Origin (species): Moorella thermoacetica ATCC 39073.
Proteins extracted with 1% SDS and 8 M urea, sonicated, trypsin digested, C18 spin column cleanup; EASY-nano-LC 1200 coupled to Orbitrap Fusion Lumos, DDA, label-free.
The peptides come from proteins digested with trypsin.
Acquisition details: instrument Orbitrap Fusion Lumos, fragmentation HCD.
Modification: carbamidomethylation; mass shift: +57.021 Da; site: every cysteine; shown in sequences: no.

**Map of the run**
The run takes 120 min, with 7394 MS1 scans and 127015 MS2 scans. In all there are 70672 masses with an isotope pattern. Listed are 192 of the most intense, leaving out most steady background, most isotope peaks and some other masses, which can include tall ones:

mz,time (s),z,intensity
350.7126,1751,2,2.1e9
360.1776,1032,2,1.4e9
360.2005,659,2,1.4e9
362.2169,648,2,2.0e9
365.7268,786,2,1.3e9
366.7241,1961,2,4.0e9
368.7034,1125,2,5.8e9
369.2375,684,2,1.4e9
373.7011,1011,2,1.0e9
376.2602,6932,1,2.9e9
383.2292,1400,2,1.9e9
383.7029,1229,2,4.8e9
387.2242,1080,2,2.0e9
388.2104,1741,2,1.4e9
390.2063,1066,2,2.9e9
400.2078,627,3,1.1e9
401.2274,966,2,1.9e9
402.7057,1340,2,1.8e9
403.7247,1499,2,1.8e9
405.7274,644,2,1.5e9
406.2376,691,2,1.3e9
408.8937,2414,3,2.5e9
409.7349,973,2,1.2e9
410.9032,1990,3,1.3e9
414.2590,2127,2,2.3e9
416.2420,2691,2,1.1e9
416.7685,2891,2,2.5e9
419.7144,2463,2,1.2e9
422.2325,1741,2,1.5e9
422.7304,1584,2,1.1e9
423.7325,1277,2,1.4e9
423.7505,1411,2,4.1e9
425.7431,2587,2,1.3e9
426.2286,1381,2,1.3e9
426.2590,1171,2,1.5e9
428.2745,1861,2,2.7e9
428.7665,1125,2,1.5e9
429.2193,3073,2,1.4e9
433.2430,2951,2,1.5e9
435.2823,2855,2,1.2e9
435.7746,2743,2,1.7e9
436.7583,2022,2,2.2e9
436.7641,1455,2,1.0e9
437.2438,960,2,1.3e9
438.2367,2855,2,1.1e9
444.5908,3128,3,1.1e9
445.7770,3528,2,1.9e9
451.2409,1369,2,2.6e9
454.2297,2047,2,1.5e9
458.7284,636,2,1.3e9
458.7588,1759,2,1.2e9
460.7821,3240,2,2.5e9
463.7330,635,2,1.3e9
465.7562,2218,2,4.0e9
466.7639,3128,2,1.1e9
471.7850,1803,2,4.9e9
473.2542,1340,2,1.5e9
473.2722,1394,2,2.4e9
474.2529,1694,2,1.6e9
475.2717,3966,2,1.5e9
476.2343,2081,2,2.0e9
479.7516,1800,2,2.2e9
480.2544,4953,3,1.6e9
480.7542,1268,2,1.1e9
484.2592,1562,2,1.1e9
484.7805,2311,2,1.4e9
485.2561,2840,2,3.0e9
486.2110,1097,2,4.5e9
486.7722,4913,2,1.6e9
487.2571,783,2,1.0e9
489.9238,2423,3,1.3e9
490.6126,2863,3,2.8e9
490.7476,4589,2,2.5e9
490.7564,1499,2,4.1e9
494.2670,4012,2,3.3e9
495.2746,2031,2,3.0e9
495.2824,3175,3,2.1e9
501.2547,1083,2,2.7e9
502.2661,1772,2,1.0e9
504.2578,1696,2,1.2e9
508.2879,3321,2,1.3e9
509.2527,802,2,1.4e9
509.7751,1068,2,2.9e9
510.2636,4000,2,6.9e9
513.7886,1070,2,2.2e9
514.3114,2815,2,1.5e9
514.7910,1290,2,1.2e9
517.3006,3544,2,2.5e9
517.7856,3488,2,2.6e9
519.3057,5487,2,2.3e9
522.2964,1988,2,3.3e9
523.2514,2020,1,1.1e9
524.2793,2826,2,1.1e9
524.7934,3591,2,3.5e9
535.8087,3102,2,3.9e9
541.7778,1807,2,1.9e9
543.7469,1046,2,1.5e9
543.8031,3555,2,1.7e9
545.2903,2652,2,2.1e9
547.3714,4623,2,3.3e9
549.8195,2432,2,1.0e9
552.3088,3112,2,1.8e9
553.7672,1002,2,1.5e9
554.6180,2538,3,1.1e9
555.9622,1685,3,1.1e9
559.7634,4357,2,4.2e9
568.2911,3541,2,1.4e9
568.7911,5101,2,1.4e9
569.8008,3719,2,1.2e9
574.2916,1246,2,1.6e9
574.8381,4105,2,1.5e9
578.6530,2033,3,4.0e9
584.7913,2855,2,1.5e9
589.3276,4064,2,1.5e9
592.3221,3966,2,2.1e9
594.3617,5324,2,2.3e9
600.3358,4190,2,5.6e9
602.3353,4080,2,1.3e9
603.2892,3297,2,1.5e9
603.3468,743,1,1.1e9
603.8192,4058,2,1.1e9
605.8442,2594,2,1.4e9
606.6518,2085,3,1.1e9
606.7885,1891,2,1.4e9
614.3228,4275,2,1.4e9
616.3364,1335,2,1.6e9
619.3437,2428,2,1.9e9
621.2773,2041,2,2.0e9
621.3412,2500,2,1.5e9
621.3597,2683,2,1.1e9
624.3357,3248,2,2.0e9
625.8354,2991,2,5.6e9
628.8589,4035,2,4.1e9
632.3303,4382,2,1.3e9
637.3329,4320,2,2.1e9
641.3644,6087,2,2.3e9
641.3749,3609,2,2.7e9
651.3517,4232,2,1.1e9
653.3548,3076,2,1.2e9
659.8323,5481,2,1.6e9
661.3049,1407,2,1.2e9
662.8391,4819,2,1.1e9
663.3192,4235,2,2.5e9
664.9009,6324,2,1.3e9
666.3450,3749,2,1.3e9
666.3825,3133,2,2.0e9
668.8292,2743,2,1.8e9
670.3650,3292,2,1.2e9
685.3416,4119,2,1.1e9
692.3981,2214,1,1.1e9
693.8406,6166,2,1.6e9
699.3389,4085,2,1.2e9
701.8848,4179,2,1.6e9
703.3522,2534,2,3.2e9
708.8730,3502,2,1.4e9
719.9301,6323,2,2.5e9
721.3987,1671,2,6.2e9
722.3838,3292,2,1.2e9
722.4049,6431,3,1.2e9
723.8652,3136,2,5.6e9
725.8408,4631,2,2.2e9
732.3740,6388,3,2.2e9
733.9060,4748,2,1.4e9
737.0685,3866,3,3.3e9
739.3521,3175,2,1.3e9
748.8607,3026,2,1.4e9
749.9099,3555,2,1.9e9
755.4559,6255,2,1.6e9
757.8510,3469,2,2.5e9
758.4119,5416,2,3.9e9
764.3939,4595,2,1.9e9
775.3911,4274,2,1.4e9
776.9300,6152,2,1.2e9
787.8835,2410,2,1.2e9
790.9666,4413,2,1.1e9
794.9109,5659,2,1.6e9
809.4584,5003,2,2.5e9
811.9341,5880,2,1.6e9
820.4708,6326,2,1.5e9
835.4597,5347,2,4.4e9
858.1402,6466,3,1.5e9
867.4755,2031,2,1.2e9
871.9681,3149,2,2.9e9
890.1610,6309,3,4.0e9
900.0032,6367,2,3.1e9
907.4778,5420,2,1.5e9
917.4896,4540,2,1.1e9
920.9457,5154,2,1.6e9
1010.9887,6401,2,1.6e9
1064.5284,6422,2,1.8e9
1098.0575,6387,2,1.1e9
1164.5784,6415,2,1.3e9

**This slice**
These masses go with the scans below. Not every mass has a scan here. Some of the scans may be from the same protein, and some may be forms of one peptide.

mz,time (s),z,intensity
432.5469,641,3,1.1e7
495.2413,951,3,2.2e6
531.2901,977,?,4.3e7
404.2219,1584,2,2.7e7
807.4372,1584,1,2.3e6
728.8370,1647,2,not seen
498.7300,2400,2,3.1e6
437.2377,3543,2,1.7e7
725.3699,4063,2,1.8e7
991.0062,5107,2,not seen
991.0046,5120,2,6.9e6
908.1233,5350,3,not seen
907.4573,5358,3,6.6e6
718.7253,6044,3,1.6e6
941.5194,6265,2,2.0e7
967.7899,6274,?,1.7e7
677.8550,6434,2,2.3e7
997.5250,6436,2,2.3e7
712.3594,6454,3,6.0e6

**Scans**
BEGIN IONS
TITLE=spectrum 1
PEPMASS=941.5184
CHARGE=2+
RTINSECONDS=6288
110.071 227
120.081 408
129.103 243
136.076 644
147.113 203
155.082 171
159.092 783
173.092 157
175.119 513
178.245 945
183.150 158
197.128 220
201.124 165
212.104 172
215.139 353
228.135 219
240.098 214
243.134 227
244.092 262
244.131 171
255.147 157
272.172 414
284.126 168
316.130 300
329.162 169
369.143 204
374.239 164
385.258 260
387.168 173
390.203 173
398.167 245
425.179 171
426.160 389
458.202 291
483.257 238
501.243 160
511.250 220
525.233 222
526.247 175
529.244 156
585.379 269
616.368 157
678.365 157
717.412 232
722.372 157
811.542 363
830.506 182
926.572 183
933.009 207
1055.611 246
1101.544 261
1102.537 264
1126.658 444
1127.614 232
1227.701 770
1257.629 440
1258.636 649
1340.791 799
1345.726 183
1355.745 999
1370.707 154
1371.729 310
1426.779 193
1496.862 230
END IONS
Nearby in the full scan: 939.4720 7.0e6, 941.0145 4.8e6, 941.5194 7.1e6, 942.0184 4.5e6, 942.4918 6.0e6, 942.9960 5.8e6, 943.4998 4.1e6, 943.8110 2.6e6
Peak labels:
175.119 → y1
272.172 → y2
385.258 → y3
585.379 → y5
811.542 → y7
926.572 → y8
1055.611 → y9
1126.658 → y10
1227.701 → y11
1340.791 → y12
1496.862 → y14
255.147 → y2-17
240.098 → b2-18
369.143 → b3-17
425.179 → b4-18
426.160 → b4-17
525.233 → b5-17
933.009 → p-17(2+)
Proposed sequence: QEQGVLTAEDLITVLPR [0.99]
Likely interfering peptide: AAWEAPEGELLTLEGLGK, charge 2, m/z 942.50; its peaks: y1 147.113, b3 329.162, y4 374.239, b4 458.202, b5 529.244, y6 616.368, y8 830.506, y13 1355.745, y14 1426.779

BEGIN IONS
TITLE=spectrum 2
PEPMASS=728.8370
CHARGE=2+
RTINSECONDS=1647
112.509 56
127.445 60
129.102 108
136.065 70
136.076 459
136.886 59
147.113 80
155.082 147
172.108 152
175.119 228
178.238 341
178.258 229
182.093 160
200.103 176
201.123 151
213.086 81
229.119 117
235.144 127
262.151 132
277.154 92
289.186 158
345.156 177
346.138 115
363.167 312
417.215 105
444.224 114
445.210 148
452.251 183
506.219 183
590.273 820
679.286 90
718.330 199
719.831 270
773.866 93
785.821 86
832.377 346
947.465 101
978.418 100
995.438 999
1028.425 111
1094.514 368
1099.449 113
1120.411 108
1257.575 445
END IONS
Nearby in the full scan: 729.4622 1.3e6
Peak labels:
175.119 → y1
262.151 → y2
590.273 → y5
718.330 → y6
832.377 → y7
995.438 → y8
1094.514 → y9
1257.575 → y10
200.103 → b2
363.167 → b3
978.418 → y8-17
182.093 → b2-18
345.156 → b3-18
346.138 → b3-17
444.224 → b4-18
445.210 → b4-17
172.108 → a2
719.831 → p-18(2+)
136.076 → immonium Y
Proposed sequence: QAYVYNQPACSR [0.99]

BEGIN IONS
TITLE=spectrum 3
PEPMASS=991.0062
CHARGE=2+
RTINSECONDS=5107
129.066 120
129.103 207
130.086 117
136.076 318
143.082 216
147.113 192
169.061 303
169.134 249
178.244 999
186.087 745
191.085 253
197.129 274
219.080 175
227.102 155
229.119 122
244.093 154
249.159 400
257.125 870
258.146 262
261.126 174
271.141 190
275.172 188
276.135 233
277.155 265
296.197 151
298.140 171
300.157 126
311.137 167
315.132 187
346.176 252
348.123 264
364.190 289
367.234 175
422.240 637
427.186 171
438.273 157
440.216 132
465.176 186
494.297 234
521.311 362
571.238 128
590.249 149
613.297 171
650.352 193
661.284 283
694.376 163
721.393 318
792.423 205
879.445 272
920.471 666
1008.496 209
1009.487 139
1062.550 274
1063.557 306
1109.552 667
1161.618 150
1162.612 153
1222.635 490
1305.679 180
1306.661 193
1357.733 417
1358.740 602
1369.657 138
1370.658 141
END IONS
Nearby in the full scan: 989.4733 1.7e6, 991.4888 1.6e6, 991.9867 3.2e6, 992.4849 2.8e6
Peak labels:
147.113 → y1
494.297 → y4
694.376 → y6
920.471 → y8
1062.550 → y10
1161.618 → y11
1357.733 → y13
277.155 → b2
364.190 → b3
129.103 → y1-18
130.086 → y1-17
346.176 → b3-18
249.159 → a2
296.197 → internal PVV
298.140 → internal APE
348.123 → internal SME
367.234 → internal PVVA
427.186 → internal PEAE
438.273 → internal PVVAA
590.249 → internal PEAEY
661.284 → internal PEAEYA
136.076 → immonium Y
1063.557 → y10+i
1162.612 → y11+i
1358.740 → y13+i
Proposed sequence: YLSMEPVVAAPEAEYAIK [0.99]
Likely interfering peptide: GQAAGDLM[+15.9949]ITESAAEVFQK, charge 2, m/z 991.48; its peaks: b2 186.087, b3 257.125, y2 275.172, y3 422.240, y4 521.311, b7 613.297, y5 650.352, y6 721.393, y7 792.423, y9 1008.496, y10 1109.552, y11 1222.635

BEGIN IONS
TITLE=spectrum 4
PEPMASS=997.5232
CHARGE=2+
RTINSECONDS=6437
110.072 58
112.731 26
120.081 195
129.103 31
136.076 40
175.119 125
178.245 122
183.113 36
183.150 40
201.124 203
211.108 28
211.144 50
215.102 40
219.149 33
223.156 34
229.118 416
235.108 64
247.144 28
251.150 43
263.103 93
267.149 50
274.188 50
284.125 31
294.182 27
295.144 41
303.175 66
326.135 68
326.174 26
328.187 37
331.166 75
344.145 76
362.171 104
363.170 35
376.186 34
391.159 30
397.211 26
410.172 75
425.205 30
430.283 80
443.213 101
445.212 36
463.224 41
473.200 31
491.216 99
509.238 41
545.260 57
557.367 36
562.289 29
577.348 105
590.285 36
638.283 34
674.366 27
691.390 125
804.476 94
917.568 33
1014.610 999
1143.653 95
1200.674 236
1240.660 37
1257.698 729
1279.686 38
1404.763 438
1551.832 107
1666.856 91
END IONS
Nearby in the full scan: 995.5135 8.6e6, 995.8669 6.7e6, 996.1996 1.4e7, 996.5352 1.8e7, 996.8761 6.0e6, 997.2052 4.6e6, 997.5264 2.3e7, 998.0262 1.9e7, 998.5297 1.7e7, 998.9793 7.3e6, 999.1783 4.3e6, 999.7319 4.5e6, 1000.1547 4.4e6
Peak labels:
175.119 → y1
274.188 → y2
577.348 → y5
691.390 → y6
804.476 → y7
1014.610 → y9
1143.653 → y10
1200.674 → y11
1257.698 → y12
1404.763 → y13
1551.832 → y14
1666.856 → y15
229.118 → b2
328.187 → b3
443.213 → b4
590.285 → b5
674.366 → y6-17
1240.660 → y12-17
211.108 → b2-18
425.205 → b4-18
201.124 → a2
562.289 → a5
183.150 → internal PL-28
211.144 → internal PL
215.102 → internal VD
235.108 → internal DF-28
263.103 → internal DF
267.149 → internal FF-28
284.125 → internal GEP
295.144 → internal FF
326.135 → internal EVD-18
344.145 → internal EVD
362.171 → internal VDF
391.159 → internal FGGE
397.211 → internal GEPL
410.172 → internal DFF
491.216 → internal EVDF
509.238 → internal VDFF
120.081 → immonium F
Proposed sequence: VEVDFFGGEPLLNFGVVR [0.99]

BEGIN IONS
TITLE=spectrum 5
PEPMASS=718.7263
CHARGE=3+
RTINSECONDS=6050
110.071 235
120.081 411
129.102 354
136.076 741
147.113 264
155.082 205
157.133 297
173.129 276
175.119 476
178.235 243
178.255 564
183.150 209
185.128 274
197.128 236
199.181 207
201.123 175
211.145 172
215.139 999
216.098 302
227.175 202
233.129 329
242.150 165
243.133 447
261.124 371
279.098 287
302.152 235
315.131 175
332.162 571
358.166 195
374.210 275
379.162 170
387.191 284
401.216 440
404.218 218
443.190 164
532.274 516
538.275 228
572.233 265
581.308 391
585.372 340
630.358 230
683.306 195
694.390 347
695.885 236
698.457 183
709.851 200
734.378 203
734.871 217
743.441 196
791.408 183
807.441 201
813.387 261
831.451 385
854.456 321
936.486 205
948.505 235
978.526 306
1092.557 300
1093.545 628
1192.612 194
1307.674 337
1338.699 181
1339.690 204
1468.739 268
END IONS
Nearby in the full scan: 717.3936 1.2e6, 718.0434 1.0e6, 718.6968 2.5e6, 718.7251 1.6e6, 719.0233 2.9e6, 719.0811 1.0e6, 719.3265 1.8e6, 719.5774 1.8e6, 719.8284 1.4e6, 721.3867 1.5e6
Peak labels:
175.119 → y1
585.372 → y5
698.457 → y6
813.387 → b7
Proposed sequence: DRQEQGVLTAEDLITVLPR picked at isotope +1 [0.50]; IAHSYSLVELGDRQEVPLK [0.10]; something unlisted [0.40]

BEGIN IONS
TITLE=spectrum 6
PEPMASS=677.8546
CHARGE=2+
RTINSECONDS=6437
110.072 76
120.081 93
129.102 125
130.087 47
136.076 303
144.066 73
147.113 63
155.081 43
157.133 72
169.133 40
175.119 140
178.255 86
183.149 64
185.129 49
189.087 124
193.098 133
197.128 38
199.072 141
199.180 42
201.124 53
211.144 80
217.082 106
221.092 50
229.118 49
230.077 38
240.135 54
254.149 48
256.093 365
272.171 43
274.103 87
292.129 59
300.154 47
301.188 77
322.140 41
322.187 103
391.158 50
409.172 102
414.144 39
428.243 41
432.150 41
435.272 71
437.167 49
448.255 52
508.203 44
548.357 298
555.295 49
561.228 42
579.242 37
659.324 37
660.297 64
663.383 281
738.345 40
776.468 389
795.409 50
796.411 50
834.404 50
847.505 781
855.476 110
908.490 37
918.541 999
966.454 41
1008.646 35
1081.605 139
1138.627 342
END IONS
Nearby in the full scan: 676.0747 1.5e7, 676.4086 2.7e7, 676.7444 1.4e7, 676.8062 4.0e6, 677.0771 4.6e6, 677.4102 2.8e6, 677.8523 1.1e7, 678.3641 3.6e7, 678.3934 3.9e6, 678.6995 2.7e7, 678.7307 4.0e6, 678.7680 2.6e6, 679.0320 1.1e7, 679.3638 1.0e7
Peak labels:
175.119 → y1
322.187 → y2
435.272 → y3
548.357 → y4
663.383 → y5
776.468 → y6
847.505 → y7
918.541 → y8
1081.605 → y9
1138.627 → y10
217.082 → b2
274.103 → b3
437.167 → b4
508.203 → b5
579.242 → b6
199.072 → b2-18
256.093 → b3-18
561.228 → b6-18
189.087 → a2
409.172 → a4
157.133 → internal AL-28
185.129 → internal AL
193.098 → internal GY-28
201.124 → internal LD-28
221.092 → internal GY
229.118 → internal LD
292.129 → internal GYA
300.154 → internal ALD
322.140 → internal TGY
120.081 → immonium F
136.076 → immonium Y
Proposed sequence: DTGYAALDLLFR [0.99]

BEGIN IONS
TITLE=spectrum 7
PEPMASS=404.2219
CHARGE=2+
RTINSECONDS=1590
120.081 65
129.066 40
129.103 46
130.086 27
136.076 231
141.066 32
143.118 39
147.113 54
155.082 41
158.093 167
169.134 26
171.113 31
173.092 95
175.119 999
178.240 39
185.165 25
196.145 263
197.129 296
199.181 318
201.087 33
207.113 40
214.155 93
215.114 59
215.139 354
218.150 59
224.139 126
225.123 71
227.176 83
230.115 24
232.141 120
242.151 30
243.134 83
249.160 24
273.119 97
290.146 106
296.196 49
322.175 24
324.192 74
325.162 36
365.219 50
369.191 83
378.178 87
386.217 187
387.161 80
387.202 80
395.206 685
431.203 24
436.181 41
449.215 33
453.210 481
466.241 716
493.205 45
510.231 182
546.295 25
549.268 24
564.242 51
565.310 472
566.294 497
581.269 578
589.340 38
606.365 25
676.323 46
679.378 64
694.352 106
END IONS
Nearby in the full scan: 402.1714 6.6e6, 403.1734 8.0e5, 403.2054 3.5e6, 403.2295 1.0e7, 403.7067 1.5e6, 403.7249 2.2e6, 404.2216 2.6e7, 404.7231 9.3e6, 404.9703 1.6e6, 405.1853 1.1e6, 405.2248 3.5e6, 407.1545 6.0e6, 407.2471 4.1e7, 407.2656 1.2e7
Peak labels:
175.119 → y1
232.141 → y2
395.206 → y3
466.241 → y4
565.310 → y5
243.134 → b2
158.093 → y1-17
215.114 → y2-17
378.178 → y3-17
449.215 → y4-17
225.123 → b2-18
324.192 → b3-18
215.139 → a2
143.118 → internal VA-28
171.113 → internal VA
136.076 → immonium Y
Proposed sequence: ELVAYGR [0.90]

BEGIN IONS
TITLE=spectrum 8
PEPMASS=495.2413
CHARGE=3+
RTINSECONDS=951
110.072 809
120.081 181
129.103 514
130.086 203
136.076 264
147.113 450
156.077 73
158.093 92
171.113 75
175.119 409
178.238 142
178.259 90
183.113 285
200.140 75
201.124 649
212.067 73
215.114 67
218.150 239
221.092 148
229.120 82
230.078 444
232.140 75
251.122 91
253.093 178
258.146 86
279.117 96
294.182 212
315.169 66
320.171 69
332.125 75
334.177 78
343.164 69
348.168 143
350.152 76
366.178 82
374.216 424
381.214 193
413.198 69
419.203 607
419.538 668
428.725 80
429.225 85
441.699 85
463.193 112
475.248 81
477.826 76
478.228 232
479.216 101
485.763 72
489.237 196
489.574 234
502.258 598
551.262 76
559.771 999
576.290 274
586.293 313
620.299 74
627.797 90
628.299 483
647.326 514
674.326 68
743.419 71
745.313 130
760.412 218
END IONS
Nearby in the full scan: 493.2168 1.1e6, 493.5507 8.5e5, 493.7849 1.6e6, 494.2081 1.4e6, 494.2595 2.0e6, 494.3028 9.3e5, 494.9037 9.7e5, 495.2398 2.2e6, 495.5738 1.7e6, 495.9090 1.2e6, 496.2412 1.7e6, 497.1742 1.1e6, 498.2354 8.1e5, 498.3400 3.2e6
Peak labels:
175.119 → y1
232.140 → y2
374.216 → y4
489.237 → y5
586.293 → y6
428.725 → y8(2+)
502.258 → y9(2+)
559.771 → y10(2+)
628.299 → y11(2+)
419.203 → y11(3+)
229.120 → b2
366.178 → b3
158.093 → y1-17
215.114 → y2-17
551.262 → y10-17(2+)
348.168 → b3-18
463.193 → b4-18
201.124 → a2
253.093 → internal HD
110.072 → immonium H
120.081 → immonium F
419.538 → y11(3+)+i
429.225 → y8(2+)+i
Proposed sequence: EVHDFNRPDAAGR [0.99]
Likely interfering peptide: DNIATYHR, charge 2, m/z 495.24; its peaks: b2 230.078, b3 343.164, y4 576.290, y5 647.326, y6 760.412

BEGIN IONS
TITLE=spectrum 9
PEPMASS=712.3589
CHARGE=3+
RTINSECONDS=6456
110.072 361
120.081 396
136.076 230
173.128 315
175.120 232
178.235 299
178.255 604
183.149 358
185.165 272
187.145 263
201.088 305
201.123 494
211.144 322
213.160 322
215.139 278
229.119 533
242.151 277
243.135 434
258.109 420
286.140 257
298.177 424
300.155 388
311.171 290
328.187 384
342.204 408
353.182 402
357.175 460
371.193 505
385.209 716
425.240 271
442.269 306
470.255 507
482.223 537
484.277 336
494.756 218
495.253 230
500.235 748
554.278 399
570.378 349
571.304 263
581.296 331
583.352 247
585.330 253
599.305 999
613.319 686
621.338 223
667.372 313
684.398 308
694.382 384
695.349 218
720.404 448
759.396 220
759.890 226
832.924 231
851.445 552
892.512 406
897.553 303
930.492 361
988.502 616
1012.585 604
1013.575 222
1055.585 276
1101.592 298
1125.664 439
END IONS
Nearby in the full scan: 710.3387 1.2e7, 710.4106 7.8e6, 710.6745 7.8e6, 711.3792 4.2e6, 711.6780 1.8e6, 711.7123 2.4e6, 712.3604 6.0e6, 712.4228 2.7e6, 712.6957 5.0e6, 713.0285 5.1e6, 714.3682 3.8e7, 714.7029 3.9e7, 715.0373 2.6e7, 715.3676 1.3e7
Peak labels:
175.120 → y1
621.338 → y5
311.171 → y5(2+)
720.404 → y6
851.445 → y7
988.502 → y8
494.756 → y8(2+)
1101.592 → y9
759.396 → y13(2+)
832.924 → y14(2+)
110.072 → immonium H
120.081 → immonium F
495.253 → y8(2+)+i
759.890 → y13(2+)+i
Proposed sequence: QNLDFTSDILHMVELGFR [0.90]

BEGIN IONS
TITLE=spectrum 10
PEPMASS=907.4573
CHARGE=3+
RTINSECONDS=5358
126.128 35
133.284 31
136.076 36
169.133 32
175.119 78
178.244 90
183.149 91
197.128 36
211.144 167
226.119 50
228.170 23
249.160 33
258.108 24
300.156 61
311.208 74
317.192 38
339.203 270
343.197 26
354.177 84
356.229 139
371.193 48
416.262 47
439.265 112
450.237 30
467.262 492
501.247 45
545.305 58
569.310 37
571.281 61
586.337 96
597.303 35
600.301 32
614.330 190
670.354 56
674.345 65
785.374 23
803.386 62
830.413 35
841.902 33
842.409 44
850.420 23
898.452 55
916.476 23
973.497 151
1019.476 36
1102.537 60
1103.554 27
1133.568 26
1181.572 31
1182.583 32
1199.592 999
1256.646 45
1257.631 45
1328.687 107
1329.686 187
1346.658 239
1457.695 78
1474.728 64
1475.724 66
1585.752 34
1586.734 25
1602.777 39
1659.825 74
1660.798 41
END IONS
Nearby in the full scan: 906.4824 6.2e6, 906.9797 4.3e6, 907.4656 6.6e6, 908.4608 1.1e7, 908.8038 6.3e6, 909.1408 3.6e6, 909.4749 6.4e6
Peak labels:
175.119 → y1
1659.825 → y14
830.413 → y14(2+)
973.497 → b18-17(2+)
1102.537 → b20-17(2+)
249.160 → a2
136.076 → immonium Y
Proposed sequence: YLSMEPVVAAPEAEYAIKEEDLPR [0.60]; something unlisted [0.40]

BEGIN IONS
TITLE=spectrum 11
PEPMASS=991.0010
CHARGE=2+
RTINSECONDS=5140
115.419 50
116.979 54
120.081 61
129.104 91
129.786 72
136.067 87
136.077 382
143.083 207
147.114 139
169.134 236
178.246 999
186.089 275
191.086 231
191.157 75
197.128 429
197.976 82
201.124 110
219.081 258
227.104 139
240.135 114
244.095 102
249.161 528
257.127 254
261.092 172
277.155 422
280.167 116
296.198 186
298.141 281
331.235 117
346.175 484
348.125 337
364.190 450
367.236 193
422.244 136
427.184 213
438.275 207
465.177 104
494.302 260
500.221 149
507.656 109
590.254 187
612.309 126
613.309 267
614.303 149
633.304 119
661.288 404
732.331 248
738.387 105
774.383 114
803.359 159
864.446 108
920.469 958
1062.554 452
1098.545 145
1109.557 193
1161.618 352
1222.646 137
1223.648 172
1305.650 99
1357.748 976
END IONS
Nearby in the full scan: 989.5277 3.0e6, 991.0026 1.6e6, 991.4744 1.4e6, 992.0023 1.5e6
Same precursor as scan 3. The peaks in common include scan 3's b2, b3, y1, y4, y8, y10, y11 and y13.
Peak labels:
147.114 → y1
331.235 → y3
494.302 → y4
920.469 → y8
1062.554 → y10
1161.618 → y11
1357.748 → y13
277.155 → b2
364.190 → b3
129.104 → y1-18
346.175 → b3-18
249.161 → a2
240.135 → internal AAP
296.198 → internal PVV
298.141 → internal APE
348.125 → internal SME
367.236 → internal PVVA
427.184 → internal PEAE
438.275 → internal PVVAA
661.288 → internal PEAEYA
136.077 → immonium Y
Proposed sequence: YLSMEPVVAAPEAEYAIK [0.98]
Likely interfering peptide: GQAAGDLM[+15.9949]ITESAAEVFQK, charge 2, m/z 991.48; its peaks: b2 186.089, b3 257.127, y3 422.244, y10 1109.557, y11 1222.646

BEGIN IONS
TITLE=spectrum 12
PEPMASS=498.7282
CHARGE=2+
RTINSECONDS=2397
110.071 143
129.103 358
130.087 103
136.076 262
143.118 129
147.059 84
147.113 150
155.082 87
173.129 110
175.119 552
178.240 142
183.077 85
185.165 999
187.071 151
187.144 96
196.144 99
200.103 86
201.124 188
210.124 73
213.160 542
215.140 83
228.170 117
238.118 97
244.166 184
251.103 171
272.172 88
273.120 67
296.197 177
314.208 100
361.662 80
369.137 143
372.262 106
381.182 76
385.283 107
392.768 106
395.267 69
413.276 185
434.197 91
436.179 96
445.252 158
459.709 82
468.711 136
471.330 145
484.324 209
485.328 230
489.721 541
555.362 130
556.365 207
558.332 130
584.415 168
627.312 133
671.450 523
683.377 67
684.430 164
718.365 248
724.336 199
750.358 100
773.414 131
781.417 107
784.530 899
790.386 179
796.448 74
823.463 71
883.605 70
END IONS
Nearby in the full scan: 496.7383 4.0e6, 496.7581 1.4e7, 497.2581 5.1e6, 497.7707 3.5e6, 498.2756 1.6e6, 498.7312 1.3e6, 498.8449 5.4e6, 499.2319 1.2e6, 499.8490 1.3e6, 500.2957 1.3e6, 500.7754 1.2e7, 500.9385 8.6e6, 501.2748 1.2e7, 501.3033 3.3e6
Peak labels:
175.119 → y1
445.252 → y4
558.332 → y5
718.365 → y6
251.103 → a2
489.721 → p-18(2+)
136.076 → immonium Y
Proposed sequence: DYCLGNVR [0.65]; something unlisted [0.35]
Likely interfering peptide: LVLSLVKPK, charge 2, m/z 498.85; its peaks: y1 147.113, b2 213.160, y2 244.166, y3 372.262, b4 413.276, y4 471.330, y5 584.415, y6 671.450, y7 784.530

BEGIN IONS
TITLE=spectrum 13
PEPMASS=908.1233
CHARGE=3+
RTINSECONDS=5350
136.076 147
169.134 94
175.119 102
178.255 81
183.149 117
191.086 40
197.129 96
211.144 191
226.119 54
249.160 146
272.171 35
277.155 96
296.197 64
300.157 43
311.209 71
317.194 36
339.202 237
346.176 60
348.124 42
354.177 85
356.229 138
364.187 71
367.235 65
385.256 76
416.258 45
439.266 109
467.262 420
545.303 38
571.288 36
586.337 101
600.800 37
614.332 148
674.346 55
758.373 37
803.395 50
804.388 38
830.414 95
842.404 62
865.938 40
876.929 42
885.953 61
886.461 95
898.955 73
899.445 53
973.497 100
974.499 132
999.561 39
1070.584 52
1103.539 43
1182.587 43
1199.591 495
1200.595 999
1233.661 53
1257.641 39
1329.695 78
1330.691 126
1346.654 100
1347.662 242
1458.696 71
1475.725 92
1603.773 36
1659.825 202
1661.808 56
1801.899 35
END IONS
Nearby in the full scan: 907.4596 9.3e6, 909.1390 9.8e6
Peak labels:
175.119 → y1
272.171 → y2
385.256 → y3
758.373 → y6
886.461 → y7
999.561 → y8
1070.584 → y9
1233.661 → y10
1659.825 → y14
830.414 → y14(2+)
865.938 → y15(2+)
1801.899 → y16
277.155 → b2
364.187 → b3
346.176 → b3-18
973.497 → b18-17(2+)
249.160 → a2
296.197 → internal PVV
339.202 → internal VAAP
348.124 → internal SME
367.235 → internal PVVA
136.076 → immonium Y
Proposed sequence: YLSMEPVVAAPEAEYAIKEEDLPR picked at isotope +2 [0.99]

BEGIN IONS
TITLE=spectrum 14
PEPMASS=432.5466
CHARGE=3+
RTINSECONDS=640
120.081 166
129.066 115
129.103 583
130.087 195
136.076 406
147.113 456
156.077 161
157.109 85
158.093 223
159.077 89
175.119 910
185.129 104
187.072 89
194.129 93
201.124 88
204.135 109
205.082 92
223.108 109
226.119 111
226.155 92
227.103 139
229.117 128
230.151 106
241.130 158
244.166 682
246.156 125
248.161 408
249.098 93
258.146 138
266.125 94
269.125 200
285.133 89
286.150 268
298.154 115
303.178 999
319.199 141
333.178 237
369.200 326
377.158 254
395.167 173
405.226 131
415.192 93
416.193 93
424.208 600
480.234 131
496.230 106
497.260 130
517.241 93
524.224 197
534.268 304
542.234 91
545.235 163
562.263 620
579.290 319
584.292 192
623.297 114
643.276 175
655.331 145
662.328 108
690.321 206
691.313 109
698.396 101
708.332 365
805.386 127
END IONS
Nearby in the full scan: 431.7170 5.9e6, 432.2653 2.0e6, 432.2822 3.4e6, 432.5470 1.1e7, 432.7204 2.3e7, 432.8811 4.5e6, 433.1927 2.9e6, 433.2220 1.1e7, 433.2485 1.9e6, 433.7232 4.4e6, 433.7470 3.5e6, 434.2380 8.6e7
Peak labels:
175.119 → y1
369.200 → y3
497.260 → y4
584.292 → y5
655.331 → y6
395.167 → b3
542.234 → b4
157.109 → y1-18
158.093 → y1-17
480.234 → y4-17
377.158 → b3-18
524.224 → b4-18
623.297 → b5-18
258.146 → internal VAS
120.081 → immonium F
Proposed sequence: EQHFVASQGHR [0.99]

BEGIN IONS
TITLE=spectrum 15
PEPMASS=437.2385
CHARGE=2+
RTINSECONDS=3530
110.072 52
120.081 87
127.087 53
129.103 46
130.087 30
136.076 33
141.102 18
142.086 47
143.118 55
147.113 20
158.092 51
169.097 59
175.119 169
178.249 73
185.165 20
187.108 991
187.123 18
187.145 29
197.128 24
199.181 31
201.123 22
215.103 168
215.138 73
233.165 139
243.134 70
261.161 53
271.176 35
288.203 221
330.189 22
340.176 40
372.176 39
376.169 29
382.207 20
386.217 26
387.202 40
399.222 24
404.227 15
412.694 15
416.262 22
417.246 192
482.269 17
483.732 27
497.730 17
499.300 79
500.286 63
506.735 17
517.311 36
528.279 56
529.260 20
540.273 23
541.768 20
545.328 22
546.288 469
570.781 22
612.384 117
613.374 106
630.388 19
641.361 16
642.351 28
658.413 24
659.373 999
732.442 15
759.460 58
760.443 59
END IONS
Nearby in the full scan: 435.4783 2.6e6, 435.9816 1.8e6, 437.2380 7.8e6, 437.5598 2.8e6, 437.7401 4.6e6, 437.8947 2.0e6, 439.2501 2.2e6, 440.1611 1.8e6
Peak labels:
175.119 → y1
288.203 → y2
417.246 → y3
546.288 → y4
659.373 → y5
330.189 → y5(2+)
215.103 → b2
158.092 → y1-17
271.176 → y2-17
528.279 → y4-18
529.260 → y4-17
641.361 → y5-18
642.351 → y5-17
187.108 → a2
215.138 → internal LE-28
243.134 → internal LE
372.176 → internal LEE
Proposed sequence: DVLEELR [0.99]

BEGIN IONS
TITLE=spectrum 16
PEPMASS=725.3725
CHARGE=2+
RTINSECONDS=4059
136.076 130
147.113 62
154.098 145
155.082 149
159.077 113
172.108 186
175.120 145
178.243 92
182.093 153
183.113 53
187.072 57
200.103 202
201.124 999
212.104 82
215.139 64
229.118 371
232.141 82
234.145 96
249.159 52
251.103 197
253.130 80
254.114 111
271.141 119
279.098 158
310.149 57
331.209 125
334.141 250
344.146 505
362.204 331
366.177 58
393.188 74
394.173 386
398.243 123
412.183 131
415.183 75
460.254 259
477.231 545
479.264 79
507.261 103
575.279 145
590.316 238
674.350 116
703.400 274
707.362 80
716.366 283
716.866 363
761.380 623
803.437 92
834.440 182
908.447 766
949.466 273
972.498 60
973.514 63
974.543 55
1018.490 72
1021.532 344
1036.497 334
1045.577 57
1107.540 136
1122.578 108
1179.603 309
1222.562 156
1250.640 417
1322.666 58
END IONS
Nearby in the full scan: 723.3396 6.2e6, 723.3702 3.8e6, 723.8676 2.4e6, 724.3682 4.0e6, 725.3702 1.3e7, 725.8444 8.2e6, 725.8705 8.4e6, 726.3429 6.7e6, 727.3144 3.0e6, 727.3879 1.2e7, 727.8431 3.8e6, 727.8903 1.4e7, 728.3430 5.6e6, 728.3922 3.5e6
Peak labels:
175.120 → y1
232.141 → y2
331.209 → y3
460.254 → y4
575.279 → y5
674.350 → y6
761.380 → y7
908.447 → y8
1021.532 → y9
1122.578 → y10
1179.603 → y11
1250.640 → y12
200.103 → b2
271.141 → b3
182.093 → b2-18
253.130 → b3-18
254.114 → b3-17
310.149 → b4-18
412.183 → b5-17
172.108 → a2
716.366 → p-18(2+)
716.866 → p-17(2+)
159.077 → internal GT
215.139 → internal TL
Proposed sequence: QAAGTLFSVDEVGR [0.99]
Likely interfering peptide: DLDASDMLIDGASK, charge 2, m/z 725.84; its peaks: y1 147.113, b2 229.118, y2 234.145, b3 344.146, y4 362.204, b4 415.183, y5 477.231, y6 590.316, y7 703.400, y8 834.440, y9 949.466, y10 1036.497, y11 1107.540, y12 1222.562

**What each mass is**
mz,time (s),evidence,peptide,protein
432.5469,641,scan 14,EQHFVASQGHR,Radical SAM (Q2RFT4)
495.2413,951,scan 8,EVHDFNRPDAAGR,Radical SAM (Q2RFT4)
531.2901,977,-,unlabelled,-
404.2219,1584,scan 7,ELVAYGR,Radical SAM (Q2RFT4)
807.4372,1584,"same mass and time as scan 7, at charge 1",ELVAYGR,Radical SAM (Q2RFT4)
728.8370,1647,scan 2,QAYVYNQPACSR,Radical SAM (Q2RFT4)
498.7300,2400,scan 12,DYCLGNVR (uncertain),"Radical SAM (Q2RFT4), if the peptide is right"
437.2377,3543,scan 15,DVLEELR,Radical SAM (Q2RFT4)
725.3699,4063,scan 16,QAAGTLFSVDEVGR,Radical SAM (Q2RFT4)
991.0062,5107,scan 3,YLSMEPVVAAPEAEYAIK,Radical SAM (Q2RFT4)
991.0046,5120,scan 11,YLSMEPVVAAPEAEYAIK,Radical SAM (Q2RFT4)
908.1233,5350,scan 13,YLSMEPVVAAPEAEYAIKEEDLPR picked at isotope +2,Radical SAM (Q2RFT4)
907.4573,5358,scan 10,YLSMEPVVAAPEAEYAIKEEDLPR (uncertain),"Radical SAM (Q2RFT4), if the peptide is right"
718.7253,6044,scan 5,DRQEQGVLTAEDLITVLPR picked at isotope +1 (only a guess),"Radical SAM (Q2RFT4), if the peptide is right"
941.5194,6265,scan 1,QEQGVLTAEDLITVLPR,Radical SAM (Q2RFT4)
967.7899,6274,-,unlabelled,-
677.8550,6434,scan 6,DTGYAALDLLFR,Radical SAM (Q2RFT4)
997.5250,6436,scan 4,VEVDFFGGEPLLNFGVVR,Radical SAM (Q2RFT4)
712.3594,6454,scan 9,QNLDFTSDILHMVELGFR,Radical SAM (Q2RFT4)

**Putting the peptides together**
- Scans 1, 2, 3, 4, 6, 7, 8, 9, 11, 13, 14, 15 and 16: 12 peptides of Radical SAM (Moth_2423, Q2RFT4). These scans cover residues 44-50, 53-69, 90-103, 147-158, 166-190, 235-247, 257-267, 278-319 and 410-421 of its 473 residues. Scans 5, 10 and 12 may belong here too.